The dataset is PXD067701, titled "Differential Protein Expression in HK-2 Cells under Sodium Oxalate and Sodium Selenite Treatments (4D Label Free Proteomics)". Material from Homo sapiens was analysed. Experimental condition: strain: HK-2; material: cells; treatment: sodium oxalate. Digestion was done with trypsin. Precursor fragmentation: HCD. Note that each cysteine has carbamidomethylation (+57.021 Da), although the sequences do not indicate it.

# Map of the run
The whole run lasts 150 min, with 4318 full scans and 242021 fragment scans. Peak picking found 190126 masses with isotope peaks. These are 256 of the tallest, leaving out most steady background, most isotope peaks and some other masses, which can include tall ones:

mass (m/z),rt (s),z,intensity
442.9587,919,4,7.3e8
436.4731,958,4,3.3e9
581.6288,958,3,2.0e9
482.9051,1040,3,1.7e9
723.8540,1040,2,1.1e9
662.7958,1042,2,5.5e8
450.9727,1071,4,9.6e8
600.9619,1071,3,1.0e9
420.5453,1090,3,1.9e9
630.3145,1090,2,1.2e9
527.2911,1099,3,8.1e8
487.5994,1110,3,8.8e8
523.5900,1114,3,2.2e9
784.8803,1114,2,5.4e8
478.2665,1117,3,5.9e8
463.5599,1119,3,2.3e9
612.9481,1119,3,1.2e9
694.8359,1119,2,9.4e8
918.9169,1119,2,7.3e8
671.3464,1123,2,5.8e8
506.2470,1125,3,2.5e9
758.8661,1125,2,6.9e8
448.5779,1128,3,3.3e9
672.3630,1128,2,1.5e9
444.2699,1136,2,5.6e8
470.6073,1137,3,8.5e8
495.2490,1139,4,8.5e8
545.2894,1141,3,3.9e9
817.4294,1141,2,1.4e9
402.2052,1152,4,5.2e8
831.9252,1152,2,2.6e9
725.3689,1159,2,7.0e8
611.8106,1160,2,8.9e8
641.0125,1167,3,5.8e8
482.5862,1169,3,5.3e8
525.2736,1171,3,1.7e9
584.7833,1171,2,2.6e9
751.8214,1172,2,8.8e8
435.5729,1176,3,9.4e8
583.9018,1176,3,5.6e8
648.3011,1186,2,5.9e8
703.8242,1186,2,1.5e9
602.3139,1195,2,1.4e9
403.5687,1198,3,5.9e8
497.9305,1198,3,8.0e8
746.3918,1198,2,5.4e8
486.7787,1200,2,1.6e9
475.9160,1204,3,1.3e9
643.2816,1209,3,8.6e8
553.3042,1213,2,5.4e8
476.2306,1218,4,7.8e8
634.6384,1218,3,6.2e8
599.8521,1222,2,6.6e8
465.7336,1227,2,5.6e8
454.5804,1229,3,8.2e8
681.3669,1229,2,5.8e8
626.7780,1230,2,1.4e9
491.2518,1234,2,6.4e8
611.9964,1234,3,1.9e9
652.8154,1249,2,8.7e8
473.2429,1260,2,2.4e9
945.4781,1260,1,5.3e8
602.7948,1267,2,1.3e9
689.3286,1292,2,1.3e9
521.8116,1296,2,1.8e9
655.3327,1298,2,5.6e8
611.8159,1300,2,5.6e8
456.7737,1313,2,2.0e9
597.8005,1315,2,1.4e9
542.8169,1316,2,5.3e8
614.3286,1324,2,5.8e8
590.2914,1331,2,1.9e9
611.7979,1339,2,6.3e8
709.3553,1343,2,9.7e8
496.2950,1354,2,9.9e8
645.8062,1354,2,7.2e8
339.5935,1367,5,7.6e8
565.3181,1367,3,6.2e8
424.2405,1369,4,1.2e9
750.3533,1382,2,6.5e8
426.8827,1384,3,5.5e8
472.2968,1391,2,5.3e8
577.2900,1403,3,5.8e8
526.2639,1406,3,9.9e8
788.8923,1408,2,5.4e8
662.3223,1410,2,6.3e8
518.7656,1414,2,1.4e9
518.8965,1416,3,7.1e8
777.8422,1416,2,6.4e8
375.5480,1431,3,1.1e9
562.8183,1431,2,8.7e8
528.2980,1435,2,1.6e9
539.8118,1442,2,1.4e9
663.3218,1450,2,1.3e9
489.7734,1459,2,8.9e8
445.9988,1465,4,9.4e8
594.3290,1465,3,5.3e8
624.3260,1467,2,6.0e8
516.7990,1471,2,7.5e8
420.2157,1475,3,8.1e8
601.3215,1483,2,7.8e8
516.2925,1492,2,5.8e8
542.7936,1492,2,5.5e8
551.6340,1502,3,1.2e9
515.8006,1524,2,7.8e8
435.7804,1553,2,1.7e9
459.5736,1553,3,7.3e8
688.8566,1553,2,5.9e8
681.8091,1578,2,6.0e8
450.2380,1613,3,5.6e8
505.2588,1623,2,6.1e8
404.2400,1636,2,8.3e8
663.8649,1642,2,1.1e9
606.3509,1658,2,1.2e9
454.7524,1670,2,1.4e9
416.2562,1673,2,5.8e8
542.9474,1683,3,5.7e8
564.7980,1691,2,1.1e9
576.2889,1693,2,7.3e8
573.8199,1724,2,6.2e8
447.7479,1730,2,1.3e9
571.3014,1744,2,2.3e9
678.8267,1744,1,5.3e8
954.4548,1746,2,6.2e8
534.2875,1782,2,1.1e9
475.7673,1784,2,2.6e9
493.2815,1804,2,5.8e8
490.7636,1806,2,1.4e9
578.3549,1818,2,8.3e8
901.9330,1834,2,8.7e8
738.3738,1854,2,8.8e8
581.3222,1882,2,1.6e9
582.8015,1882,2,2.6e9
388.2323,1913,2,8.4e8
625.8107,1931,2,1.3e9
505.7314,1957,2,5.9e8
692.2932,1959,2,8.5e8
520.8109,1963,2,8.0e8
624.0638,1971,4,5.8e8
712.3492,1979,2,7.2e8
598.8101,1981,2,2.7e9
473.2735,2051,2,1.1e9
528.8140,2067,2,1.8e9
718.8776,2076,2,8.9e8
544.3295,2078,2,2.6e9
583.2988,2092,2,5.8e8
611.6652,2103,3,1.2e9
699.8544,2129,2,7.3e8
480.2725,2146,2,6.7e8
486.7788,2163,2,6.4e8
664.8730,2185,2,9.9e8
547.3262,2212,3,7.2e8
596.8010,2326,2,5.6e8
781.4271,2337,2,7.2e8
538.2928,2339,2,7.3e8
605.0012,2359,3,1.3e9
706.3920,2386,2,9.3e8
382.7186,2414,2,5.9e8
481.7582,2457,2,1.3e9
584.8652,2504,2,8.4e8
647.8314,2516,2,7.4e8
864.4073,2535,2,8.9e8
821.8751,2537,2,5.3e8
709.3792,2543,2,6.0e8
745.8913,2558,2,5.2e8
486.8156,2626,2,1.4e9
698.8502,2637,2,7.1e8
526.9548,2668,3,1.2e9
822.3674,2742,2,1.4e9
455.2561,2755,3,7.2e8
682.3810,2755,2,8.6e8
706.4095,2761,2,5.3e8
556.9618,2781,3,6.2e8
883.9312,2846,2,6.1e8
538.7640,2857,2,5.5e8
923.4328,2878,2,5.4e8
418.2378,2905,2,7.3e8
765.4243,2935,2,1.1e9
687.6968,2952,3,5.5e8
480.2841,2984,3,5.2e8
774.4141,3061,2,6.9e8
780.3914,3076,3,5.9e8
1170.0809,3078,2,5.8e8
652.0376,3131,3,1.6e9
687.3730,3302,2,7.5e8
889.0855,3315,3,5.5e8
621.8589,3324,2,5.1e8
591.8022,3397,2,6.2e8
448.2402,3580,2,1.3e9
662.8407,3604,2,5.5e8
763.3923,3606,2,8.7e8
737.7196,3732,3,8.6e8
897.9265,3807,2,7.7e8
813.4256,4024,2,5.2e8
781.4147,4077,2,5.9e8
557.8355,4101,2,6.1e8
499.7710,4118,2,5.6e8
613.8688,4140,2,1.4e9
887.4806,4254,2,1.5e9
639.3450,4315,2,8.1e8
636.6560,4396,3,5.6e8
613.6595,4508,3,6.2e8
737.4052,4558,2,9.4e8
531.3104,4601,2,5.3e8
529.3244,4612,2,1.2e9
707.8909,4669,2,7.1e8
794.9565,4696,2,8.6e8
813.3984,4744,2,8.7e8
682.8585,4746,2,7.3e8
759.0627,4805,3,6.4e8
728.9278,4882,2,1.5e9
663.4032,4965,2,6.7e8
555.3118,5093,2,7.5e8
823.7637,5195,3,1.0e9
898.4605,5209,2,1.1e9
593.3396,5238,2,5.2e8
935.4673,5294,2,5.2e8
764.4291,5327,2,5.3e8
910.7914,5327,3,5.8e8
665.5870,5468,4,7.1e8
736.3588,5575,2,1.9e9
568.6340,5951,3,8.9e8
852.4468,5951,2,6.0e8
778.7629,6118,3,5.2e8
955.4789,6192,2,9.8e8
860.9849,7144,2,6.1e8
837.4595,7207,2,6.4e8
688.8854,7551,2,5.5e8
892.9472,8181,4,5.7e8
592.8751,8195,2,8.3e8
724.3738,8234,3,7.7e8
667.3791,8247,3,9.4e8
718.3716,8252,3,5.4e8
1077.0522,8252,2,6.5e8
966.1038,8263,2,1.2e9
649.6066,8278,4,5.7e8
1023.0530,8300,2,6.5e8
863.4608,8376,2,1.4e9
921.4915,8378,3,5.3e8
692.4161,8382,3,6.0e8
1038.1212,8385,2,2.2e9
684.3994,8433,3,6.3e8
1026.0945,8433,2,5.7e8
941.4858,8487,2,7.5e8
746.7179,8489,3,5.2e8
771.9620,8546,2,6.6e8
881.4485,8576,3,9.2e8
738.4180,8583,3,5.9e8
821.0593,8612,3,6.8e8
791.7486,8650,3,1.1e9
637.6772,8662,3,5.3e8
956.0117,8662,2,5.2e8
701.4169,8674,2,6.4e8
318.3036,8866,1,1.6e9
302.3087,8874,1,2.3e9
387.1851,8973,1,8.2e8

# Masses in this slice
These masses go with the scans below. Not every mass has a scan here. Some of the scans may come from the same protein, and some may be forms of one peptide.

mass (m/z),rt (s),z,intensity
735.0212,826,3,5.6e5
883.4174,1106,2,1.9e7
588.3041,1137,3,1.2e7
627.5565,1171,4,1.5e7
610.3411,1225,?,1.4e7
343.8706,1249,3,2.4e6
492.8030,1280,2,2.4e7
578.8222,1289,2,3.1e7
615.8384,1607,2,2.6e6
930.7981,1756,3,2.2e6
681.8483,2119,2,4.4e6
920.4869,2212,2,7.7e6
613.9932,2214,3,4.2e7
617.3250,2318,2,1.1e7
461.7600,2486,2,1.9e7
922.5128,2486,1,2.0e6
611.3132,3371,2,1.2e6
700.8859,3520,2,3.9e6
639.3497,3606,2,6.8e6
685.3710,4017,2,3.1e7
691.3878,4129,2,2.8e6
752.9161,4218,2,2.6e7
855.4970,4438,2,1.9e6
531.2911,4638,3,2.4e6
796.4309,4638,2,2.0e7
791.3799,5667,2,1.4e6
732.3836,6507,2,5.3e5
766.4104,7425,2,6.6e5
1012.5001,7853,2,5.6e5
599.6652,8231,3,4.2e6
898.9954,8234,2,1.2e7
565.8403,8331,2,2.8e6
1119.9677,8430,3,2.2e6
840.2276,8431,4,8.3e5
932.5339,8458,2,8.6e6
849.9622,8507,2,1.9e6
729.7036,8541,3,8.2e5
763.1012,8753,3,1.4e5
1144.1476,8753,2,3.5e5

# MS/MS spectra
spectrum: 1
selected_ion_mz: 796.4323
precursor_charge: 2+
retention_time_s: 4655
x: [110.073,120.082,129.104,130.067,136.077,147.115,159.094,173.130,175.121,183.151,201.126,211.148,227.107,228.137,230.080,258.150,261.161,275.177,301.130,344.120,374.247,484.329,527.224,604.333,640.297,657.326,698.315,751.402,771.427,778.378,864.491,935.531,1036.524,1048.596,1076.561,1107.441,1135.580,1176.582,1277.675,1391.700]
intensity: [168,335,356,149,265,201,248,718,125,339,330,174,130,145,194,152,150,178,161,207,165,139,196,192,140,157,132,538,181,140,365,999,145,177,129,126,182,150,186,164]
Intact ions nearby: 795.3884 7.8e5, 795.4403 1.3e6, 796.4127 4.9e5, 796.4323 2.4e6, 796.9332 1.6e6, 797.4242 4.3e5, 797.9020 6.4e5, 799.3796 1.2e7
What each peak is: {"147.115": "y1 +K", "275.177": "y2 +Q", "374.247": "y3 +V", "604.333": "y5 +TE", "751.402": "y6 +F", "864.491": "y7 +I", "935.531": "y8 +A", "1048.596": "y9 +I", "1277.675": "y11 +DN", "1391.700": "y12 +N", "201.126": "b2 +SI", "657.326": "b6", "129.104": "y1-H2O", "258.150": "y2-NH3", "527.224": "b5-NH3", "640.297": "b6-NH3", "173.130": "a2", "228.137": "IN internal", "230.080": "ND internal", "261.161": "IF internal", "120.082": "immonium F"}
Sequence: SINDNIAIFTEVQK
ID confidence: 99%
From: Cytoskeleton-associated protein 4 (CKAP4, Q07065)

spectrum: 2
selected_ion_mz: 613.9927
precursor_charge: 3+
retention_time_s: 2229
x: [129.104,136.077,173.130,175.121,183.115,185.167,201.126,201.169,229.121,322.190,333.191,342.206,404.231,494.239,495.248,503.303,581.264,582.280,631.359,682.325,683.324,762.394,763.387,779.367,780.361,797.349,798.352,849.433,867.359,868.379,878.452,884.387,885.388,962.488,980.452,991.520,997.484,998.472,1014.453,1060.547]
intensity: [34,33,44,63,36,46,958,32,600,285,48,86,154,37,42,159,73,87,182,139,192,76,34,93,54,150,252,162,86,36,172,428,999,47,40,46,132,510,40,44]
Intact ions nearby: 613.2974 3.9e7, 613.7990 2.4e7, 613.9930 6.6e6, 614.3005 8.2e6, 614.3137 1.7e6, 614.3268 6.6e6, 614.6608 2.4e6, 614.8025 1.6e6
What each peak is: {"175.121": "y1 +R", "333.191": "y3 +SA", "404.231": "y4 +A", "503.303": "y5 +V", "631.359": "y6 +Q", "762.394": "y7 +M", "849.433": "y8 +S", "779.367": "b7", "878.452": "b8 +V", "991.520": "b9 +L", "1060.547": "b10-H2O"}
Sequence: LQHVEDGVLSMQVASAR
ID confidence: 99%
From: Cytoskeleton-associated protein 4 (CKAP4, Q07065)
Apparently also in the isolation window: DIISDTSGDFR (2+, m/z 613.30): b2 229.121, y2 322.190, b3 342.206, y4 494.239, y6 682.325, y7 797.349, y8 884.387

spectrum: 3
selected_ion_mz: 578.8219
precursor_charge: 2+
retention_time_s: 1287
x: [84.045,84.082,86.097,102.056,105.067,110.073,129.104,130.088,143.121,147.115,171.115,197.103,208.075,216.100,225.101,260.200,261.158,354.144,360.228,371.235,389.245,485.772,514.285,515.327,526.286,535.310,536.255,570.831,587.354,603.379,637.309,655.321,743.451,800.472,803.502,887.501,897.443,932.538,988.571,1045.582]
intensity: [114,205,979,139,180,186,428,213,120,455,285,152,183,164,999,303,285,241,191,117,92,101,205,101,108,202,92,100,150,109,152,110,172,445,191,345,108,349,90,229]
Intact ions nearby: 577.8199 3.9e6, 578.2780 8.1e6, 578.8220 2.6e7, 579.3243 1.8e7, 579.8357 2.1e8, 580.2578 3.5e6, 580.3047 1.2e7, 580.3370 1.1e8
What each peak is: {"147.115": "y1 +K", "260.200": "y2 +L", "389.245": "y3 +E", "603.379": "y5 +TI", "803.502": "y7 +TV", "932.538": "y8 +E", "535.310": "y9^2+ +H", "225.101": "b2 +SH", "354.144": "b3 +E", "897.443": "b8", "129.104": "y1-H2O", "130.088": "y1-NH3", "371.235": "y3-H2O", "536.255": "b5-H2O", "197.103": "a2", "84.045": "immonium E-H2O", "84.082": "immonium K-NH3", "86.097": "immonium L/I", "102.056": "immonium E", "110.073": "immonium H"}
Sequence: SHETVTIELK
ID confidence: 99%
From: Small nuclear ribonucleoprotein Sm D1 (SNRPD1, P62314)

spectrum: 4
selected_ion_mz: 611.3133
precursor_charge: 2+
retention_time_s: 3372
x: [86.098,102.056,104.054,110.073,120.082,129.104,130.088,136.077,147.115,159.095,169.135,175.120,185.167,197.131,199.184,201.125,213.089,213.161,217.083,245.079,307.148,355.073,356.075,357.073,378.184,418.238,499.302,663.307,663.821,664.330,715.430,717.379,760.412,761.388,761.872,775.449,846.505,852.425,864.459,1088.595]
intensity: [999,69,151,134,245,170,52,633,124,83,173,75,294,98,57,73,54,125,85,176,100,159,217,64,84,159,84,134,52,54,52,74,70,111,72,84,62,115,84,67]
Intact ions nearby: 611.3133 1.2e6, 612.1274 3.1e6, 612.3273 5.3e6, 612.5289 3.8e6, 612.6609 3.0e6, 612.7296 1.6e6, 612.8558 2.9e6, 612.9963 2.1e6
What each peak is: {"147.115": "y1 +K", "717.379": "y6", "864.459": "y7 +F", "245.079": "b2 +DE", "129.104": "y1-H2O", "130.088": "y1-NH3", "217.083": "a2", "86.098": "immonium L/I", "102.056": "immonium E", "120.082": "immonium F"}
Sequence: DELFEAIEQK
ID confidence: 70%
From: Inverted formin-2 (INF2, Q27J81), if the peptide is right

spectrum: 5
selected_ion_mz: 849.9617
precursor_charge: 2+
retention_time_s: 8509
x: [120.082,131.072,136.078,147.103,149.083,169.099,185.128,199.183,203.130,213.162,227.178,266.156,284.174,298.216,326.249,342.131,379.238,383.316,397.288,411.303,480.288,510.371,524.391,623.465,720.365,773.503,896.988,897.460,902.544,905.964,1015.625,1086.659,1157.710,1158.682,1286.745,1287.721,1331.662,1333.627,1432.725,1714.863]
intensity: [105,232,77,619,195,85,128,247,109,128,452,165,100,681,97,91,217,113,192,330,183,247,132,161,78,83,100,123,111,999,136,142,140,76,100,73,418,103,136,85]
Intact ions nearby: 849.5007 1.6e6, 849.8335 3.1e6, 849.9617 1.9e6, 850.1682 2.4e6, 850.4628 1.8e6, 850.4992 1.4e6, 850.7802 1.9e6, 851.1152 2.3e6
What each peak is: {"773.503": "y7", "902.544": "y8 +E", "1015.625": "y9 +L", "1086.659": "y10 +A", "1157.710": "y11 +A", "1286.745": "y12 +E", "342.131": "b3 +DPE"}
Sequence: DPEAEAALELALSITR
ID confidence: 90%
From: Valine--tRNA ligase (VARS1, P26640)

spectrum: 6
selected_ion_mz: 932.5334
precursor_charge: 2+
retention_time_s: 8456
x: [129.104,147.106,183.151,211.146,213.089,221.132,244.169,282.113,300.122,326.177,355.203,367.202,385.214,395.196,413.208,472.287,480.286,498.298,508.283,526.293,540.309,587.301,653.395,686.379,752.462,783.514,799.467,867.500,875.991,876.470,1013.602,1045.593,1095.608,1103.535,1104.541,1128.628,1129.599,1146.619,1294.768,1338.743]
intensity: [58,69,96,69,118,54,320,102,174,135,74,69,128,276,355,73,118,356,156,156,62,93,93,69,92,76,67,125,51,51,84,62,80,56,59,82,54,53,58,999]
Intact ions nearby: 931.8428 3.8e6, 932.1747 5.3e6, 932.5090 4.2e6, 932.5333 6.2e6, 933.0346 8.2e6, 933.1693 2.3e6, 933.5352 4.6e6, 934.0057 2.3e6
What each peak is: {"244.169": "y2 +PK", "472.287": "y4 +VE", "686.379": "y6 +VD", "799.467": "y7 +L", "1013.602": "y9 +TL", "1128.628": "y10 +D", "875.991": "y16^2+", "211.146": "b2 +LP", "326.177": "b3 +D", "413.208": "b4 +S", "526.293": "b5 +L", "129.104": "y1-H2O", "355.203": "y3-H2O", "498.298": "y9-H2O^2+", "395.196": "b4-H2O", "508.283": "b5-H2O", "183.151": "a2", "385.214": "a4", "213.089": "PD internal", "282.113": "PDS-H2O internal", "300.122": "PDS internal", "540.309": "PLDTL internal", "653.395": "PLDTLL internal"}
Sequence: LPDSLPLDTLLVDVEPK
ID confidence: 99%
From: Small nuclear ribonucleoprotein Sm D1 (SNRPD1, P62314)

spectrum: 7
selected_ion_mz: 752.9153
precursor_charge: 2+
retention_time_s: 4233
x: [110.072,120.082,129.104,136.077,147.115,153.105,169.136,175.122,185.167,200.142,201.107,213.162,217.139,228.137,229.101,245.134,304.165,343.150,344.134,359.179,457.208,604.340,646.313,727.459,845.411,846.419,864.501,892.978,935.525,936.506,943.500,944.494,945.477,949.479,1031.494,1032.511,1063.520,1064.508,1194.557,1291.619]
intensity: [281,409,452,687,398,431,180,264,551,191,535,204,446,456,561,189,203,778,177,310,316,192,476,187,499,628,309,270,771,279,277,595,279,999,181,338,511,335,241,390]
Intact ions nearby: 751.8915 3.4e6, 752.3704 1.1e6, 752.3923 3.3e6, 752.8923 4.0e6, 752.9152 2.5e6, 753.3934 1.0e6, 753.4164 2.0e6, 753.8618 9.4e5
Against scan 1, this peptide measures about 87.03 Da lighter. The peaks in common include scan 1's y1, y5, y7 and y8.
What each peak is: {"147.115": "y1 +K", "604.340": "y5", "864.501": "y7 +IF", "935.525": "y8 +A", "228.137": "b2 +IN", "457.208": "b4 +DN", "129.104": "y1-H2O", "200.142": "a2", "120.082": "immonium F"}
Sequence: INDNIAIFTEVQK
ID confidence: 85%
From: Cytoskeleton-associated protein 4 (CKAP4, Q07065)

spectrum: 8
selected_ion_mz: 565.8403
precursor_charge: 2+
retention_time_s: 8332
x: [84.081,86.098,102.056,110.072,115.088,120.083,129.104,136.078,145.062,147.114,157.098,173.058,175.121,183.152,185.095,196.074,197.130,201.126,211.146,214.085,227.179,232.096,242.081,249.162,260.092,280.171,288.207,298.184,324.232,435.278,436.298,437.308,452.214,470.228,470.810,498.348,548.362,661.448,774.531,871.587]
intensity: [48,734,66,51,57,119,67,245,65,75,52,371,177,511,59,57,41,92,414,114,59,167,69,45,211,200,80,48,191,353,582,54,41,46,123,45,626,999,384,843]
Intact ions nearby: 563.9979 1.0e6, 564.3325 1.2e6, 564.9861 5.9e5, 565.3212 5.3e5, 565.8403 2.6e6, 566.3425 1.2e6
What each peak is: {"175.121": "y1 +R", "288.207": "y2 +L", "435.278": "y3 +F", "548.362": "y4 +L", "661.448": "y5 +L", "774.531": "y6 +L", "871.587": "y7 +P", "436.298": "y7^2+", "173.058": "b2 +DG", "260.092": "b3 +S", "470.228": "b5 +PL", "470.810": "y8-H2O^2+", "242.081": "b3-H2O", "145.062": "a2", "232.096": "a3", "157.098": "SP-CO internal", "183.152": "PL-CO internal", "185.095": "SP internal", "211.146": "PL internal", "227.179": "LL internal", "324.232": "PLL internal", "86.098": "immonium L/I", "120.083": "immonium F"}
Sequence: DGSPLLLFLR
ID confidence: 99%
From: Nucleolar protein 9 (NOP9, Q86U38)

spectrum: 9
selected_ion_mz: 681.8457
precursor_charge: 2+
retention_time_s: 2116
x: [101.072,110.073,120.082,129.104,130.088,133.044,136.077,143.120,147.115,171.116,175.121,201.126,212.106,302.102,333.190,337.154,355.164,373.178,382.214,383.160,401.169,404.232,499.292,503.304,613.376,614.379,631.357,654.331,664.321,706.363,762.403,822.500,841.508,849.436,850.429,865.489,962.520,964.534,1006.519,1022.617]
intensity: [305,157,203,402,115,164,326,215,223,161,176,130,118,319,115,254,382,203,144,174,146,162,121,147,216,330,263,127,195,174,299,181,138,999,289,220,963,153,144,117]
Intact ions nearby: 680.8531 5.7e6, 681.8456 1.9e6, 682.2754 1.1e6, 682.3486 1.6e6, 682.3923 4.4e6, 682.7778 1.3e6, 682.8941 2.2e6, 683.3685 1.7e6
Relative to scan 2, the neutral mass is about 477.28 Da lighter. Shared peaks include that scan's y1, y3, y4, y5, y6, y7 and y8. Moved by the same mass: scan 2's b8 to 401.169 (b4 here).
What each peak is: {"175.121": "y1 +R", "333.190": "y3 +SA", "404.232": "y4 +A", "503.304": "y5 +V", "631.357": "y6 +Q", "762.403": "y7 +M", "849.436": "y8 +S", "962.520": "y9 +L", "302.102": "b3 +EDG", "401.169": "b4 +V", "383.160": "b4-H2O", "373.178": "a4", "101.072": "immonium Q"}
Sequence: EDGVLSMQVASAR
ID confidence: 99%
From: Cytoskeleton-associated protein 4 (CKAP4, Q07065)

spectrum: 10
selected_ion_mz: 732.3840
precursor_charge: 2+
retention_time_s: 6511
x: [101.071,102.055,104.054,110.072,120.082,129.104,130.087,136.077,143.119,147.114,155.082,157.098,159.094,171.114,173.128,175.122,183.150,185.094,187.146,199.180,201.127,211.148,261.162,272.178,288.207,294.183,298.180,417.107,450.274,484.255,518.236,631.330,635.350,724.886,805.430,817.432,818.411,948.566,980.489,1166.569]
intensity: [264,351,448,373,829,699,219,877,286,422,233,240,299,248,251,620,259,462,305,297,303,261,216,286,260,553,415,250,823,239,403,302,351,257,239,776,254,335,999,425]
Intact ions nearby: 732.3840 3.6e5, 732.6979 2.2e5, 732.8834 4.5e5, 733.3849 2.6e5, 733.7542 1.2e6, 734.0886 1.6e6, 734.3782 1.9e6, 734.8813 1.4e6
What each peak is: {"175.122": "y1 +R", "518.236": "y4 +PMD", "631.330": "y5 +I", "817.432": "y7 +SV", "980.489": "y8 +Y", "1166.569": "y9 +W", "185.094": "b2 +SP", "298.180": "b3 +L", "484.255": "b4 +W", "157.098": "a2", "183.150": "PL-CO internal", "211.148": "PL internal", "104.054": "immonium M", "136.077": "immonium Y", "159.094": "immonium W"}
Sequence: SPLWYSVIPMDR
ID confidence: 99%
From: Zinc finger MYM-type protein 3 (ZMYM3, Q14202)

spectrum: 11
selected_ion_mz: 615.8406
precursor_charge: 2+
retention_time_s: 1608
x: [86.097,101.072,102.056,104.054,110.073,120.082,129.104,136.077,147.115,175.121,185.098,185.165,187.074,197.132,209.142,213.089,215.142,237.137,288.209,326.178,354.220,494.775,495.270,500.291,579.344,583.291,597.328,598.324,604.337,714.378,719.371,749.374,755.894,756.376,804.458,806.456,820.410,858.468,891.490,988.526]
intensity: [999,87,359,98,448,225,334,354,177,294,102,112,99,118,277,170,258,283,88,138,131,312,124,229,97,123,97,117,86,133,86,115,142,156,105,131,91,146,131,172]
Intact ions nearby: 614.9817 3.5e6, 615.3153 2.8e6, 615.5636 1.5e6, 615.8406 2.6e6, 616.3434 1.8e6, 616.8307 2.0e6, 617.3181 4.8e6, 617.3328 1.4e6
What each peak is: {"147.115": "y1 +K", "604.337": "y5", "804.458": "y7 +TV", "891.490": "y8 +S", "494.775": "y9^2+ +P", "756.376": "b7", "129.104": "y1-H2O", "102.056": "a1", "215.142": "a2", "86.097": "immonium L/I", "101.072": "immonium Q"}
Sequence: ELPSTVESLQK
ID confidence: 99%
From: Cytoskeleton-associated protein 4 (CKAP4, Q07065)

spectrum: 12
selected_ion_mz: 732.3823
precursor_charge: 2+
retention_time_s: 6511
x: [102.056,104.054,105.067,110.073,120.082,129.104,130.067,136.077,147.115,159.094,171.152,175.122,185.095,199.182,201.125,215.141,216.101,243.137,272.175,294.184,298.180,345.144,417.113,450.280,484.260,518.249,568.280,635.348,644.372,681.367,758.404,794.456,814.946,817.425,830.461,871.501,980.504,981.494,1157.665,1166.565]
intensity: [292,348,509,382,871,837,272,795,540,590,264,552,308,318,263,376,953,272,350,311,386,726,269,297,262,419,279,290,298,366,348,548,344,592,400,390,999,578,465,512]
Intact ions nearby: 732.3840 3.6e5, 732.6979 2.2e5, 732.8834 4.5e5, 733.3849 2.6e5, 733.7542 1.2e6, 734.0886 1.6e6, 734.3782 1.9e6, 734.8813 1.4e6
Same precursor as scan 10 and at about the same time. Recurring here: that scan's b2, b3, b4, y1, y4, y7, y8 and y9.
What each peak is: {"175.122": "y1 +R", "518.249": "y4 +PMD", "817.425": "y7 +SVI", "980.504": "y8 +Y", "1166.565": "y9 +W", "185.095": "b2 +SP", "298.180": "b3 +L", "484.260": "b4 +W", "104.054": "immonium M", "136.077": "immonium Y", "159.094": "immonium W"}
Sequence: SPLWYSVIPMDR
ID confidence: 99%
From: Zinc finger MYM-type protein 3 (ZMYM3, Q14202)

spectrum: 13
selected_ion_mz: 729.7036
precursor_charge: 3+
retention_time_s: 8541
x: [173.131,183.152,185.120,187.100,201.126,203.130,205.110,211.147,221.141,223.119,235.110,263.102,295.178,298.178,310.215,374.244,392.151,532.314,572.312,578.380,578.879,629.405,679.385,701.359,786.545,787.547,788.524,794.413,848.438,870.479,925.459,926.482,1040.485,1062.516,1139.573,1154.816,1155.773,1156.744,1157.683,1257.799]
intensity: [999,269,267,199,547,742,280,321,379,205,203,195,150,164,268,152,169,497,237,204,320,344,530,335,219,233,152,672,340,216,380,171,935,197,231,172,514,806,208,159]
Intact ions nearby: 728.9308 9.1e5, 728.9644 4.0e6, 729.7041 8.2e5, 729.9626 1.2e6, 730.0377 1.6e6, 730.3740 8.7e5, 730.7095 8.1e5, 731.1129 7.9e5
What each peak is: {"374.244": "y4", "532.314": "y6 +GT", "679.385": "y7 +F", "794.413": "y8 +D", "925.459": "y9 +M", "1040.485": "y10 +D", "201.126": "b2 +SL", "298.178": "b3 +P", "173.131": "a2", "310.215": "PIV internal", "392.151": "FDE internal", "572.312": "PIVFD internal", "701.359": "PIVFDE internal"}
Sequence: SLPIVFDEFVDMDFGTGAVK
ID confidence: 90%
From: Valine--tRNA ligase (VARS1, P26640)

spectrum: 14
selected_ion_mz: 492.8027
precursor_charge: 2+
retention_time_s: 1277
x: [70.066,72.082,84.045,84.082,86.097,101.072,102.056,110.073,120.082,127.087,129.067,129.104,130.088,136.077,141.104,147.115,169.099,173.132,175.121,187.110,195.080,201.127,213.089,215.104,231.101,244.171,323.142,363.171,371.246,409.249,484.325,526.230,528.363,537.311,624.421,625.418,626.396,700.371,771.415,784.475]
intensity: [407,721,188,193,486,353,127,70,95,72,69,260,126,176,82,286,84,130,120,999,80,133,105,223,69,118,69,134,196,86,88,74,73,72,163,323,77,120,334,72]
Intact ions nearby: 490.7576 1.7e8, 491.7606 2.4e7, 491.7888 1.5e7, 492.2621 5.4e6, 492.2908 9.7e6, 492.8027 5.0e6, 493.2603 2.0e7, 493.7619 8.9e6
What each peak is: none made
Sequence: unidentified

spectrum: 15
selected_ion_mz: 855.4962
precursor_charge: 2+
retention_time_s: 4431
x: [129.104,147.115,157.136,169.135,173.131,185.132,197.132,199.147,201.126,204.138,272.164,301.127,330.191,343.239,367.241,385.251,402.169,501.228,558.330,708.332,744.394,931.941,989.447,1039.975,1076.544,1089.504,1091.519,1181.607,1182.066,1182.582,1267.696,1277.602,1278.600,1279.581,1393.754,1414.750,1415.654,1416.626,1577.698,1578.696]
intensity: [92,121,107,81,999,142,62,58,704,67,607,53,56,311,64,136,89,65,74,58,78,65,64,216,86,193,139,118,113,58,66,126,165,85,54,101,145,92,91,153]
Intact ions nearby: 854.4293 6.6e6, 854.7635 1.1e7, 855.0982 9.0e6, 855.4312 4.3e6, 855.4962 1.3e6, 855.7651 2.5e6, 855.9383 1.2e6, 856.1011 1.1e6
What each peak is: none made
Sequence: no peptide assigned

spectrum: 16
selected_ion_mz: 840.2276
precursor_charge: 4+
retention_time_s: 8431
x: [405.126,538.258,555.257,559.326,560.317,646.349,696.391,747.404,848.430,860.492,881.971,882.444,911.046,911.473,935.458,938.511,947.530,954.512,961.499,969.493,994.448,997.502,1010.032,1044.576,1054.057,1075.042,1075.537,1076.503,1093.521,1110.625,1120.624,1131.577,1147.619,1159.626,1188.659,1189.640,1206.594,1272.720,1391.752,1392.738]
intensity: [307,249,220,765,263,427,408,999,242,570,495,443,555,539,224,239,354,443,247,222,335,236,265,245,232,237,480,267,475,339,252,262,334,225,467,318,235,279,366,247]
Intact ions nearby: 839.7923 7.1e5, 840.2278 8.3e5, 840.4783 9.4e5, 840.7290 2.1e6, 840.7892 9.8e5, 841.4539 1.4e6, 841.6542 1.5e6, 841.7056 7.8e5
What each peak is: {"559.326": "y5", "646.349": "y6 +S", "747.404": "y7 +T", "860.492": "y8 +L", "1159.626": "y11 +DAI", "1272.720": "y12 +L", "954.512": "y19^2+", "1054.057": "y21^2+ +AQ", "1010.032": "y20-NH3^2+", "1120.624": "b12-H2O", "1391.752": "b29-NH3^2+"}
Sequence: SLGALTGPQLLSLAQSPAGSHVLDAILTSPSVTR
ID confidence: 60%
From: Nucleolar protein 9 (NOP9, Q86U38), if the peptide is right

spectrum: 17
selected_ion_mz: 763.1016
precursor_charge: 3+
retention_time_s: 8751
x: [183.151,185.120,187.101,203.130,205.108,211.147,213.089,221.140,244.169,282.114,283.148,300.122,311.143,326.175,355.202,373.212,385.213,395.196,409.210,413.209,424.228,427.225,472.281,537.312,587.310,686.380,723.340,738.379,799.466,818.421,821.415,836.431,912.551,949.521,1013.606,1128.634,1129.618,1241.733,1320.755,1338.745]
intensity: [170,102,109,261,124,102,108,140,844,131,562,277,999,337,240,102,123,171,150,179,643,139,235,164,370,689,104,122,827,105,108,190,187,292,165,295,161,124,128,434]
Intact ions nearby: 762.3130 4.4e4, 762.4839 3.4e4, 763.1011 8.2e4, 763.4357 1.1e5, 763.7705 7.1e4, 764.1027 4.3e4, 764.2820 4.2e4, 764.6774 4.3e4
Against scan 6, this peptide measures about 423.23 Da heavier. Shared peaks include that scan's y2, y4, y6, y7, y9 and y10. Moved by the same mass: that scan's b4 to 836.431 (b7 here), b5 to 949.521 (b8 here).
What each peak is: {"244.169": "y2 +PK", "373.212": "y3 +E", "472.281": "y4 +V", "587.310": "y5 +D", "686.380": "y6 +V", "799.466": "y7 +L", "912.551": "y8 +L", "1013.606": "y9 +T", "1128.634": "y10 +D", "311.143": "b2 +YF", "424.228": "b3 +I", "537.312": "b4 +L", "836.431": "b7 +PDS", "949.521": "b8 +L", "355.202": "y3-H2O", "1320.755": "y12-H2O", "818.421": "b7-H2O", "283.148": "a2", "183.151": "LP-CO internal", "211.147": "LP internal", "213.089": "PD internal", "282.114": "PDS-H2O internal", "300.122": "PDS internal", "326.175": "LPD internal", "413.209": "LPDS internal", "427.225": "PLDT internal"}
Sequence: YFILPDSLPLDTLLVDVEPK
ID confidence: 99%
From: Small nuclear ribonucleoprotein Sm D1 (SNRPD1, P62314)

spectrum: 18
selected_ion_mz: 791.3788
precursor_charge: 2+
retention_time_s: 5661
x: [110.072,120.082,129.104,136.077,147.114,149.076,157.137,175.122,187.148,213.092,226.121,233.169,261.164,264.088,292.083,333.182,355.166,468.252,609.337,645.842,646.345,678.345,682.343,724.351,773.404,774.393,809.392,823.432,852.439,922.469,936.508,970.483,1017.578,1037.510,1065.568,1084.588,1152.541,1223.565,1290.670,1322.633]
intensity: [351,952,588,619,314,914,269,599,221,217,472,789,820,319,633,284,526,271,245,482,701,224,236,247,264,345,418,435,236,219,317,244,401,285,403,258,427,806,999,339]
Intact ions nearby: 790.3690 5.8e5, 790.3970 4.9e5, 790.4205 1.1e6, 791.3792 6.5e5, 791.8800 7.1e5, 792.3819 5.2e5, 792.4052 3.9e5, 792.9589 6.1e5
What each peak is: {"147.114": "y1 +K", "333.182": "y3 +AD", "609.337": "y5 +YI", "724.351": "y6 +D", "823.432": "y7 +V", "936.508": "y8 +I", "1065.568": "y9 +E", "1290.670": "y11 +PQ", "645.842": "y11^2+", "292.083": "b2 +MC", "129.104": "y1-H2O", "264.088": "a2", "355.166": "PQE internal", "468.252": "PQEI internal", "136.077": "immonium Y", "646.345": "y11^2+ 13C"}
Sequence: MCPQEIVDYIADK
ID confidence: 99%
From: Acyl carrier protein, mitochondrial (NDUFAB1, O14561)

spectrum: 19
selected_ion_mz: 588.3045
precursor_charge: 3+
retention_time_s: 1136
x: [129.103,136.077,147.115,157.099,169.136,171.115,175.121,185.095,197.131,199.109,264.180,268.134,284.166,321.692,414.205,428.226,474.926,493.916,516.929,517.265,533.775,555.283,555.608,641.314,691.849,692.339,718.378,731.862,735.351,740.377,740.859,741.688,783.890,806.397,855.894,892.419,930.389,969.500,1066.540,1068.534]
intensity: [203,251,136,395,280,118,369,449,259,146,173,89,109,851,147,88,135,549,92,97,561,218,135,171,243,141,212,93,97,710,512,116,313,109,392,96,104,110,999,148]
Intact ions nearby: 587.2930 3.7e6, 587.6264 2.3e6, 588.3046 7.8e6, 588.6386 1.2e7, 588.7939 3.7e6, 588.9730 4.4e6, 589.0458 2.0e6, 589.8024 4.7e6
What each peak is: {"175.121": "y1 +R", "718.378": "y6", "428.226": "y7^2+ +H", "969.500": "y9 +GG", "1066.540": "y10 +P", "533.775": "y10^2+", "641.314": "y12^2+ +SQ", "691.849": "y13^2+ +T", "740.377": "y14^2+ +P", "493.916": "y14^3+", "783.890": "y15^2+ +S", "555.283": "y16^3+ +P", "197.131": "b2 +VP", "284.166": "b3 +S", "731.862": "y14-NH3^2+", "169.136": "a2", "157.099": "PS-CO internal", "171.115": "PT-CO internal", "185.095": "PS internal", "199.109": "PT internal", "414.205": "PTSQ internal"}
Sequence: VPSPTSQPGGHESLVDR
ID confidence: 99%
From: Valine--tRNA ligase (VARS1, P26640)

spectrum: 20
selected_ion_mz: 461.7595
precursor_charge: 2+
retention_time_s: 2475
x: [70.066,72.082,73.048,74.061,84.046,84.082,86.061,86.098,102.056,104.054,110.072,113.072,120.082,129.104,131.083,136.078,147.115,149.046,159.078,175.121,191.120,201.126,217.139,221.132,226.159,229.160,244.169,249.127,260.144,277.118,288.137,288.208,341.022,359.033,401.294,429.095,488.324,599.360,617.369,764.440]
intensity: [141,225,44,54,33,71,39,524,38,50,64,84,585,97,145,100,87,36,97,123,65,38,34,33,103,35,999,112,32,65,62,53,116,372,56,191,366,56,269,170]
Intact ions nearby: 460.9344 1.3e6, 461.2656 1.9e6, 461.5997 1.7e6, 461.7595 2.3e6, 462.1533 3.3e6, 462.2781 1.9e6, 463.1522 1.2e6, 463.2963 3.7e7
What each peak is: {"175.121": "y1 +R", "288.208": "y2 +L", "401.294": "y3 +I", "488.324": "y4 +S", "617.369": "y5 +E", "764.440": "y6 +F", "159.078": "b2 +GT", "599.360": "y5-H2O", "288.137": "b3-H2O", "131.083": "a2", "201.126": "SI internal", "221.132": "TF-CO internal", "249.127": "TF internal", "74.061": "immonium T", "84.046": "immonium E-H2O", "86.098": "immonium L/I", "102.056": "immonium E", "120.082": "immonium F"}
Sequence: GTFESILR
ID confidence: 99%
From: Cytoskeleton-associated protein 4 (CKAP4, Q07065)

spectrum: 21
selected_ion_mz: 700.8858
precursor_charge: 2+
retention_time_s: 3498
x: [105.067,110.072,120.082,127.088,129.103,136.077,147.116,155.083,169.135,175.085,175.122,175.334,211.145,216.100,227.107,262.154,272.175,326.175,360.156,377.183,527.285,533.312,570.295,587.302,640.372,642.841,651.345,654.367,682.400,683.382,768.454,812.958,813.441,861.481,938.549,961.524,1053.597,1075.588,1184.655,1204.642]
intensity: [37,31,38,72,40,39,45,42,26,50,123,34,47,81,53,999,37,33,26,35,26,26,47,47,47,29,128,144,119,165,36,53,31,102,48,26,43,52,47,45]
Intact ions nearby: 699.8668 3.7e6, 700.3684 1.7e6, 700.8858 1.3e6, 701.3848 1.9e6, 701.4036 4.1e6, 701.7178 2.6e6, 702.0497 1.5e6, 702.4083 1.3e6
What each peak is: {"147.116": "y1 +K", "533.312": "y4 +WSI", "961.524": "y8", "1075.588": "y9 +N", "1204.642": "y10 +E", "651.345": "y11^2+ +P", "326.175": "b3 +VPE", "129.103": "y1-H2O", "642.841": "y11-NH3^2+", "169.135": "a2"}
Sequence: VPENSEIVWSIK
ID confidence: 90%
From: AP-1 complex subunit mu-1 (AP1M1, Q9BXS5)

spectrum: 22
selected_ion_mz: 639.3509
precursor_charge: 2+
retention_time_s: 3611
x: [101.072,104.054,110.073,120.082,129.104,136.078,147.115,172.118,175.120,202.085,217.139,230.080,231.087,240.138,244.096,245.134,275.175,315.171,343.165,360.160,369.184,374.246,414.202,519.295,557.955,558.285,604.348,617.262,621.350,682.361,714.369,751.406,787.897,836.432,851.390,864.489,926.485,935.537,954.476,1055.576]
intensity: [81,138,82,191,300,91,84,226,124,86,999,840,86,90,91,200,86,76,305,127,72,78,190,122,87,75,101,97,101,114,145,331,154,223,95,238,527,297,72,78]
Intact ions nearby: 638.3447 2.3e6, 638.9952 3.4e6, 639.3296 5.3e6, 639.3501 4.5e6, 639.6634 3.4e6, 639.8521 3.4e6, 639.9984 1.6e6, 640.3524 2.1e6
Relative to scan 7, the neutral mass is about 227.13 Da lighter. Shared peaks include that scan's y1, y5, y7 and y8. Moved by the same mass: that scan's b4 to 230.080 (b2 here).
What each peak is: {"147.115": "y1 +K", "275.175": "y2 +Q", "374.246": "y3 +V", "604.348": "y5 +TE", "751.406": "y6 +F", "864.489": "y7 +I", "935.537": "y8 +A", "230.080": "b2 +DN", "343.165": "b3 +I", "414.202": "b4 +A", "129.104": "y1-H2O", "202.085": "a2", "315.171": "a3", "101.072": "immonium Q", "120.082": "immonium F"}
Sequence: DNIAIFTEVQK
ID confidence: 99%
From: Cytoskeleton-associated protein 4 (CKAP4, Q07065)

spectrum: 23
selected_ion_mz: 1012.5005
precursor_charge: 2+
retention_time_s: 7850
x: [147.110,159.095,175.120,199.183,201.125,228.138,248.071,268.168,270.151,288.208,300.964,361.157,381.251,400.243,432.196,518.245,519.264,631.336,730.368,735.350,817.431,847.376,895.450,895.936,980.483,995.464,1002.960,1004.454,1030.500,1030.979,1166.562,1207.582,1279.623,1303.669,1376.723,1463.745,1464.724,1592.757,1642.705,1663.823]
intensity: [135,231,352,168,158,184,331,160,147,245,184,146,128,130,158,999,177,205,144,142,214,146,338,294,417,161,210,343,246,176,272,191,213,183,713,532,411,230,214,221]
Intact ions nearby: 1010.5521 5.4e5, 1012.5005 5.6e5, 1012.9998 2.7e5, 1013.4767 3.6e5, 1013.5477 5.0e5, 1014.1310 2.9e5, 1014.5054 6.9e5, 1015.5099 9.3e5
Compared with scan 10, the neutral mass is about 560.23 Da heavier. Shared peaks include that scan's y1, y4, y5, y7, y8 and y9.
What each peak is: {"175.120": "y1 +R", "518.245": "y4 +PMD", "631.336": "y5 +I", "817.431": "y7 +SV", "980.483": "y8 +Y", "1166.562": "y9 +W", "1376.723": "y11 +PL", "1463.745": "y12 +S", "1663.823": "y14 +AE", "248.071": "b2 +SC", "361.157": "b3 +I", "432.196": "b4 +A", "159.095": "immonium W"}
Sequence: SCIAESPLWYSVIPMDR
ID confidence: 99%
From: Zinc finger MYM-type protein 3 (ZMYM3, Q14202)

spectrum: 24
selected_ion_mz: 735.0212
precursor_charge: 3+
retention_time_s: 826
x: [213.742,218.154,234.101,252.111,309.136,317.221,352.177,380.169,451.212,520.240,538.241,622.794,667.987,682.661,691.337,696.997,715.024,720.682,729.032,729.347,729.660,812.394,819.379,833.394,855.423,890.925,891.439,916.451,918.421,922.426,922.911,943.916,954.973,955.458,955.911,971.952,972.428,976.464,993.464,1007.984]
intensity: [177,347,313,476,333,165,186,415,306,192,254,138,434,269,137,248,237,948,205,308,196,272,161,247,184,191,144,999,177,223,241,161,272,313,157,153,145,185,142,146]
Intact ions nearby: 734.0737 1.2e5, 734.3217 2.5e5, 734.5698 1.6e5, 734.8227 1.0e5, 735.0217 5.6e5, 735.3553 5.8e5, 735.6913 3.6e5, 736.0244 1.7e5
What each peak is: {"218.154": "y2 +AK", "317.221": "y3 +V", "819.379": "y9", "916.451": "y10 +P", "833.394": "y17^2+", "976.464": "y21^2+", "696.997": "y22^3+ +H", "252.111": "b3 +GGH", "309.136": "b4 +G", "380.169": "b5 +A", "451.212": "b6 +A", "538.241": "b7 +S", "943.916": "b21^2+", "993.464": "b22^2+ +V", "234.101": "b3-H2O", "520.240": "b7-H2O", "352.177": "a5", "729.347": "precursor-NH3^3+"}
Sequence: GGHGAASPSEK[Carbamyl]GAHPSGGADDVAK
ID confidence: 30%
From: Cytoskeleton-associated protein 4 (CKAP4, Q07065), if the peptide is right

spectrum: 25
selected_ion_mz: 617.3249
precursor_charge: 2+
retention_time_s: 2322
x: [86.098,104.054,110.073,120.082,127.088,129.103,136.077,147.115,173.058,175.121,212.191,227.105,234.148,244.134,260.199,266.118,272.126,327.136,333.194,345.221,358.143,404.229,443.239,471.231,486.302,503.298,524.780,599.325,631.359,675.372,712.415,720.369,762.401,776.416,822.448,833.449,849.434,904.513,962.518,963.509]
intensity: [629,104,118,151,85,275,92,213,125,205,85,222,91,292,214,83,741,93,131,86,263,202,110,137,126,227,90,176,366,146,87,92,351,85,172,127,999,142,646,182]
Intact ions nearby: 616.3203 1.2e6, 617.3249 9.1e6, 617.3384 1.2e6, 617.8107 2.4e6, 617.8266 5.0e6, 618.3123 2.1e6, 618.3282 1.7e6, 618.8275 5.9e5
Against scan 9, this peptide measures about 129.04 Da lighter. The peaks in common include that scan's y1, y3, y4, y5, y6, y7, y8 and y9. Moved by the same mass: scan 9's b3 to 173.058 (b2 here), b4 to 272.126 (b3 here).
What each peak is: {"175.121": "y1 +R", "333.194": "y3 +SA", "404.229": "y4 +A", "503.298": "y5 +V", "631.359": "y6 +Q", "762.401": "y7 +M", "849.434": "y8 +S", "962.518": "y9 +L", "173.058": "b2 +DG", "272.126": "b3 +V", "244.134": "a3", "86.098": "immonium L/I", "104.054": "immonium M"}
Sequence: DGVLSMQVASAR
ID confidence: 99%
From: Cytoskeleton-associated protein 4 (CKAP4, Q07065)

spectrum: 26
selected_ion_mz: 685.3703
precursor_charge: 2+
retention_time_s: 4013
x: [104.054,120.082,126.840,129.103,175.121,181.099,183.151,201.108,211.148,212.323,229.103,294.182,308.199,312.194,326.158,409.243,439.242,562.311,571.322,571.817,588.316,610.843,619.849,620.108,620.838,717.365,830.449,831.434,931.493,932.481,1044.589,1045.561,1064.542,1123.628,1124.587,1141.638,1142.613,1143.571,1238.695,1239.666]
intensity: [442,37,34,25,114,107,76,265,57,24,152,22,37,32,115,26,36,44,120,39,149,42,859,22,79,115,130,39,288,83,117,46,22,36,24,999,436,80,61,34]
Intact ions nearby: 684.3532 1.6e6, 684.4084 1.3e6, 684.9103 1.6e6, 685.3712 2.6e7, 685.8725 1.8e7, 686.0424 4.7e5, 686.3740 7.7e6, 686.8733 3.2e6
What each peak is: {"175.121": "y1 +R", "588.316": "y5", "717.365": "y6 +E", "830.449": "y7 +L", "931.493": "y8 +T", "1044.589": "y9 +L", "1141.638": "y10 +P", "571.322": "y10^2+", "1238.695": "y11 +P", "619.849": "y11^2+", "229.103": "b2 +MP", "326.158": "b3 +P", "439.242": "b4 +L", "1123.628": "y10-H2O", "562.311": "y10-H2O^2+", "610.843": "y11-H2O^2+", "201.108": "a2", "183.151": "PL-CO internal", "211.148": "PL internal", "308.199": "PPL internal", "312.194": "PLT internal", "104.054": "immonium M"}
Sequence: MPPLTLEGIQDR
ID confidence: 99%
From: Acyl carrier protein, mitochondrial (NDUFAB1, O14561)

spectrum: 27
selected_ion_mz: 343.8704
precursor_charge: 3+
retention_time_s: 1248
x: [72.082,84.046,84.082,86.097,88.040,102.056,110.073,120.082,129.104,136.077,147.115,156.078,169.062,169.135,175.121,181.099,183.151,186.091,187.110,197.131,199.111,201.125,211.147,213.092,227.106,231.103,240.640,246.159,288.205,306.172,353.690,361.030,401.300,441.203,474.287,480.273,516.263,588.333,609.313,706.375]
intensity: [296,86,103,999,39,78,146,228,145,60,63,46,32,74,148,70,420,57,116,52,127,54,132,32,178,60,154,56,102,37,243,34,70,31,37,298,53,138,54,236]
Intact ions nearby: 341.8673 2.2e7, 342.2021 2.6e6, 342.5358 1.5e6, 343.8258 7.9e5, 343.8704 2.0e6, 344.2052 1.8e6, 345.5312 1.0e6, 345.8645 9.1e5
What each peak is: {"175.121": "y1 +R", "246.159": "y2 +A", "480.273": "y4 +PH", "240.640": "y4^2+", "609.313": "y5 +E", "706.375": "y6 +P", "353.690": "y6^2+", "211.147": "b2 +IP", "183.151": "a2", "199.111": "PE-CO internal", "227.106": "PE internal", "84.046": "immonium E-H2O", "86.097": "immonium L/I", "102.056": "immonium E", "110.073": "immonium H"}
Sequence: IPLPEPHAR
ID confidence: 99%
From: Vacuolar protein sorting-associated protein 4B (VPS4B, O75351)

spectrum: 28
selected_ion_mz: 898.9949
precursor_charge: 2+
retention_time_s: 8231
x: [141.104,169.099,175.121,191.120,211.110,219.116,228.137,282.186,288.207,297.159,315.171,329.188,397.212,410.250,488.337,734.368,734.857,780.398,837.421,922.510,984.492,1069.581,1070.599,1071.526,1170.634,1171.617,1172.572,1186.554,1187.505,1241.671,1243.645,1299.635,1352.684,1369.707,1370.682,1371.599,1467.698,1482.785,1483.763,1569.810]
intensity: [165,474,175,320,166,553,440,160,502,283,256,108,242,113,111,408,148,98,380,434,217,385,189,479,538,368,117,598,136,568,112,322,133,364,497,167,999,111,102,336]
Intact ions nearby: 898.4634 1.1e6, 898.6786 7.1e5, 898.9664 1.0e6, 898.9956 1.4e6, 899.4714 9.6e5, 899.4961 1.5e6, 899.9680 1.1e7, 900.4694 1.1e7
What each peak is: {"175.121": "y1 +R", "288.207": "y2 +L", "922.510": "y8", "1069.581": "y9 +F", "1170.634": "y10 +T", "1241.671": "y11 +A", "1369.707": "y12 +Q", "228.137": "b2 +VQ", "315.171": "b3 +S", "1352.684": "y12-NH3", "211.110": "b2-NH3", "297.159": "b3-H2O", "410.250": "b4-H2O", "329.188": "QSL internal"}
Sequence: VQSLQATFGTFESILR
ID confidence: 99%
From: Cytoskeleton-associated protein 4 (CKAP4, Q07065)
Apparently also in the isolation window: AFIPAIDSFGFETDLR (2+, m/z 899.97): b2 219.116, y6 780.398, y7 837.421, y8 984.492, y9 1071.526, y10 1186.554, y11 1299.635, y12 1370.682

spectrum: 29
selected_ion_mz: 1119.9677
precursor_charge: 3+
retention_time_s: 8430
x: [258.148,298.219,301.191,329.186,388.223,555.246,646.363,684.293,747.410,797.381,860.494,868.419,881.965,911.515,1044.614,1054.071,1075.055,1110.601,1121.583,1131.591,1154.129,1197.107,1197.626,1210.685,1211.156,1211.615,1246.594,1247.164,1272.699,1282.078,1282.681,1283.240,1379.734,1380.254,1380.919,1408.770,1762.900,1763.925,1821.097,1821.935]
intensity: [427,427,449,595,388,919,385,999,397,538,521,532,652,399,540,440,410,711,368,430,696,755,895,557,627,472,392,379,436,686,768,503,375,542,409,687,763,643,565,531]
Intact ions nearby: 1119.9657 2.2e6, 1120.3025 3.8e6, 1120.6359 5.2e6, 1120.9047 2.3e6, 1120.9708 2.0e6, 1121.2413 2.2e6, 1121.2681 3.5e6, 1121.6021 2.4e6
What each peak is: {"646.363": "y6", "747.410": "y7 +T", "860.494": "y8 +L", "1044.614": "y10 +AI", "1054.071": "y21^2+", "1110.601": "y22^2+ +L", "1154.129": "y23^2+ +S", "1210.685": "y24^2+ +L", "258.148": "b3 +SLG", "329.186": "b4 +A", "301.191": "a4"}
Sequence: SLGALTGPQLLSLAQSPAGSHVLDAILTSPSVTR
ID confidence: 90%
From: Nucleolar protein 9 (NOP9, Q86U38)

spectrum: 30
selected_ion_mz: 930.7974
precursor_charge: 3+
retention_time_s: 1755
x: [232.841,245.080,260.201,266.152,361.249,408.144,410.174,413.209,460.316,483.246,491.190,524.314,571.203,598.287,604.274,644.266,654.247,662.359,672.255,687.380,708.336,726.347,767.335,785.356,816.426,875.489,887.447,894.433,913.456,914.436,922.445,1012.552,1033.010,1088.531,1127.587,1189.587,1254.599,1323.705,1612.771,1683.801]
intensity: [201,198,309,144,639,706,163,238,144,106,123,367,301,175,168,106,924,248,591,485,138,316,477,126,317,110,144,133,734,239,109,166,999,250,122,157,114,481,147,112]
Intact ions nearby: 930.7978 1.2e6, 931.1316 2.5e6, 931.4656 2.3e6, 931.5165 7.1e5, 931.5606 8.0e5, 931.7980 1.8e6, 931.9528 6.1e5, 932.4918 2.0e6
What each peak is: {"260.201": "y2 +LK", "460.316": "y4 +SI", "875.489": "y8", "1012.552": "y9 +H", "1127.587": "y10 +D", "1323.705": "y12 +PV", "662.359": "y12^2+", "1612.771": "y14 +CE", "1683.801": "y15 +A", "913.456": "y17^2+ +AA", "1033.010": "y20^2+ +PAA", "1189.587": "y23^2+ +GQQ", "413.209": "b4", "598.287": "b6 +GQ", "726.347": "b7 +Q", "894.433": "b9 +PA", "1088.531": "y21-NH3^2+", "266.152": "b3-H2O", "708.336": "b7-H2O"}
Sequence: PSVEGQQPAAAAACEPVDHAQSESILK
ID confidence: 99%
From: Inverted formin-2 (INF2, Q27J81)

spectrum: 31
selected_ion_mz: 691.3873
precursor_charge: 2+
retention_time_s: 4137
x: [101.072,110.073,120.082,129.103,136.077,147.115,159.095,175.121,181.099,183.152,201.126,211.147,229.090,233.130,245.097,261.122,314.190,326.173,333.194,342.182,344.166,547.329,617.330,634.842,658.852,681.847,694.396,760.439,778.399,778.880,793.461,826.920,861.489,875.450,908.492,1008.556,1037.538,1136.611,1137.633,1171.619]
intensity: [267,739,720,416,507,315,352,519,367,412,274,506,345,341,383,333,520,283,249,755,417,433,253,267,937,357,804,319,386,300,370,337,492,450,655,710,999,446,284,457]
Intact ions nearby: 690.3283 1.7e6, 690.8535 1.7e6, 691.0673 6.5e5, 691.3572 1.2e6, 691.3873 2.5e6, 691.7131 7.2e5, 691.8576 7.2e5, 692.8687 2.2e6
What each peak is: {"175.121": "y1 +R", "760.439": "y7", "861.489": "y8 +T", "1008.556": "y9 +F", "1171.619": "y10 +Y", "634.842": "y11^2+ +P", "211.147": "b2 +IP", "183.152": "a2", "101.072": "immonium Q", "120.082": "immonium F", "136.077": "immonium Y"}
Sequence: IPYFTTSGIQVR
ID confidence: 99%
From: AP-1 complex subunit mu-1 (AP1M1, Q9BXS5)

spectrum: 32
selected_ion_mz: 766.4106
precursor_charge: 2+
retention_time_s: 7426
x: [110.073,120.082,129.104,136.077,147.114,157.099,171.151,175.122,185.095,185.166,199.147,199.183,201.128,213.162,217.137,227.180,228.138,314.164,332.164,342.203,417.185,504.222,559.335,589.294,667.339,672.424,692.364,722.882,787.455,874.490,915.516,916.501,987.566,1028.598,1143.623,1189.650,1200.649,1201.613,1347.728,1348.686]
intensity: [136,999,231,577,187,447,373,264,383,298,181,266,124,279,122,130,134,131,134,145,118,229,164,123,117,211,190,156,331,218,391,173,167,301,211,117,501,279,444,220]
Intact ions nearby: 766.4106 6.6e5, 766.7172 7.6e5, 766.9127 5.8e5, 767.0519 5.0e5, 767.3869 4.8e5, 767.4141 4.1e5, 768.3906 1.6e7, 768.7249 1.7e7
What each peak is: {"175.122": "y1 +R", "559.335": "y4 +WVV", "672.424": "y5 +I", "787.455": "y6 +D", "915.516": "y7 +Q", "1028.598": "y8 +I", "1143.623": "y9 +D", "1200.649": "y10 +G", "1347.728": "y11 +F", "722.882": "y12^2+ +P", "185.095": "b2 +SP", "332.164": "b3 +F", "504.222": "b5 +GD", "157.099": "a2", "171.151": "VV-CO internal", "199.147": "VV internal", "120.082": "immonium F"}
Sequence: SPFGDIQDIWVVR
ID confidence: 99%
From: RNA-binding protein 45 (RBM45, Q8IUH3)

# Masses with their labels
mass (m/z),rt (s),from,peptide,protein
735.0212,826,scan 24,GGHGAASPSEK[Carbamyl]GAHPSGGADDVAK (only a guess),"CKAP4, if the peptide is right"
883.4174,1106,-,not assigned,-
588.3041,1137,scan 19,VPSPTSQPGGHESLVDR,VARS1
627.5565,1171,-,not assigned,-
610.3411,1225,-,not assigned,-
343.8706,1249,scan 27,IPLPEPHAR,VPS4B
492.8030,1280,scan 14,not assigned,-
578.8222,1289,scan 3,SHETVTIELK,SNRPD1
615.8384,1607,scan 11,ELPSTVESLQK,CKAP4
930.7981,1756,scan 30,PSVEGQQPAAAAACEPVDHAQSESILK,INF2
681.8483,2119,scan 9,EDGVLSMQVASAR,CKAP4
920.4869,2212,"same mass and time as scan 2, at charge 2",LQHVEDGVLSMQVASAR,CKAP4
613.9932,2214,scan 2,LQHVEDGVLSMQVASAR,CKAP4
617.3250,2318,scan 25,DGVLSMQVASAR,CKAP4
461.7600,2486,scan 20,GTFESILR,CKAP4
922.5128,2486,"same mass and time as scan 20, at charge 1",GTFESILR,CKAP4
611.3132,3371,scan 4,DELFEAIEQK (uncertain),"INF2, if the peptide is right"
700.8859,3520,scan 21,VPENSEIVWSIK,AP1M1
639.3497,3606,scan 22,DNIAIFTEVQK,CKAP4
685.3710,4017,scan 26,MPPLTLEGIQDR,NDUFAB1
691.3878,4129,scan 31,IPYFTTSGIQVR,AP1M1
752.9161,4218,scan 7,INDNIAIFTEVQK,CKAP4
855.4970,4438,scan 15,not assigned,-
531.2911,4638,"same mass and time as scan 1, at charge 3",SINDNIAIFTEVQK,CKAP4
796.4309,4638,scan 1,SINDNIAIFTEVQK,CKAP4
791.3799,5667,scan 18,MCPQEIVDYIADK,NDUFAB1
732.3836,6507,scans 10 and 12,SPLWYSVIPMDR,ZMYM3
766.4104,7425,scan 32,SPFGDIQDIWVVR,RBM45
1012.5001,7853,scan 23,SCIAESPLWYSVIPMDR,ZMYM3
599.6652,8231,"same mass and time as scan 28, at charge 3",VQSLQATFGTFESILR,CKAP4
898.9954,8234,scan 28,VQSLQATFGTFESILR,CKAP4
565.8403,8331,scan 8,DGSPLLLFLR,NOP9
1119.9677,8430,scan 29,SLGALTGPQLLSLAQSPAGSHVLDAILTSPSVTR,NOP9
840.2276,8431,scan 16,SLGALTGPQLLSLAQSPAGSHVLDAILTSPSVTR (uncertain),"NOP9, if the peptide is right"
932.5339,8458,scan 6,LPDSLPLDTLLVDVEPK,SNRPD1
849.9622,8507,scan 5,DPEAEAALELALSITR,VARS1
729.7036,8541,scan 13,SLPIVFDEFVDMDFGTGAVK,VARS1
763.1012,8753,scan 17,YFILPDSLPLDTLLVDVEPK,SNRPD1
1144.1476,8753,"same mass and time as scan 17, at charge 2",YFILPDSLPLDTLLVDVEPK,SNRPD1

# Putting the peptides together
- Scans 1, 2, 7, 9, 11, 20, 22, 25 and 28: 9 peptides of Cytoskeleton-associated protein 4 (CKAP4, Q07065). These scans cover residues 162-177, 247-260, 413-429 and 495-505 of its 602 residues. Scan 24 may belong here too.
- Scans 3, 6 and 17: 3 peptides of Small nuclear ribonucleoprotein Sm D1 (SNRPD1, P62314). These scans cover residues 11-20 and 67-86 of its 119 residues.
- Scans 5, 13 and 19: 3 peptides of Valine--tRNA ligase (VARS1, P26640). These scans cover residues 572-591, 969-985 and 1101-1116 of its 1264 residues.
- Scans 8 and 29: 2 peptides of Nucleolar protein 9 (NOP9, Q86U38). These scans cover residues 315-324 and 505-538 of its 636 residues. Scan 16 may belong here too.
- Scans 10, 12 and 23: 2 peptides of Zinc finger MYM-type protein 3 (ZMYM3, Q14202). These scans cover residues 1325-1341 of its 1370 residues.
- Scans 18 and 26: 2 peptides of Acyl carrier protein, mitochondrial (NDUFAB1, O14561). These scans cover residues 71-82 and 139-151 of its 156 residues.
- Scans 21 and 31: 2 peptides of AP-1 complex subunit mu-1 (AP1M1, Q9BXS5). These scans cover residues 335-346 and 382-393 of its 423 residues.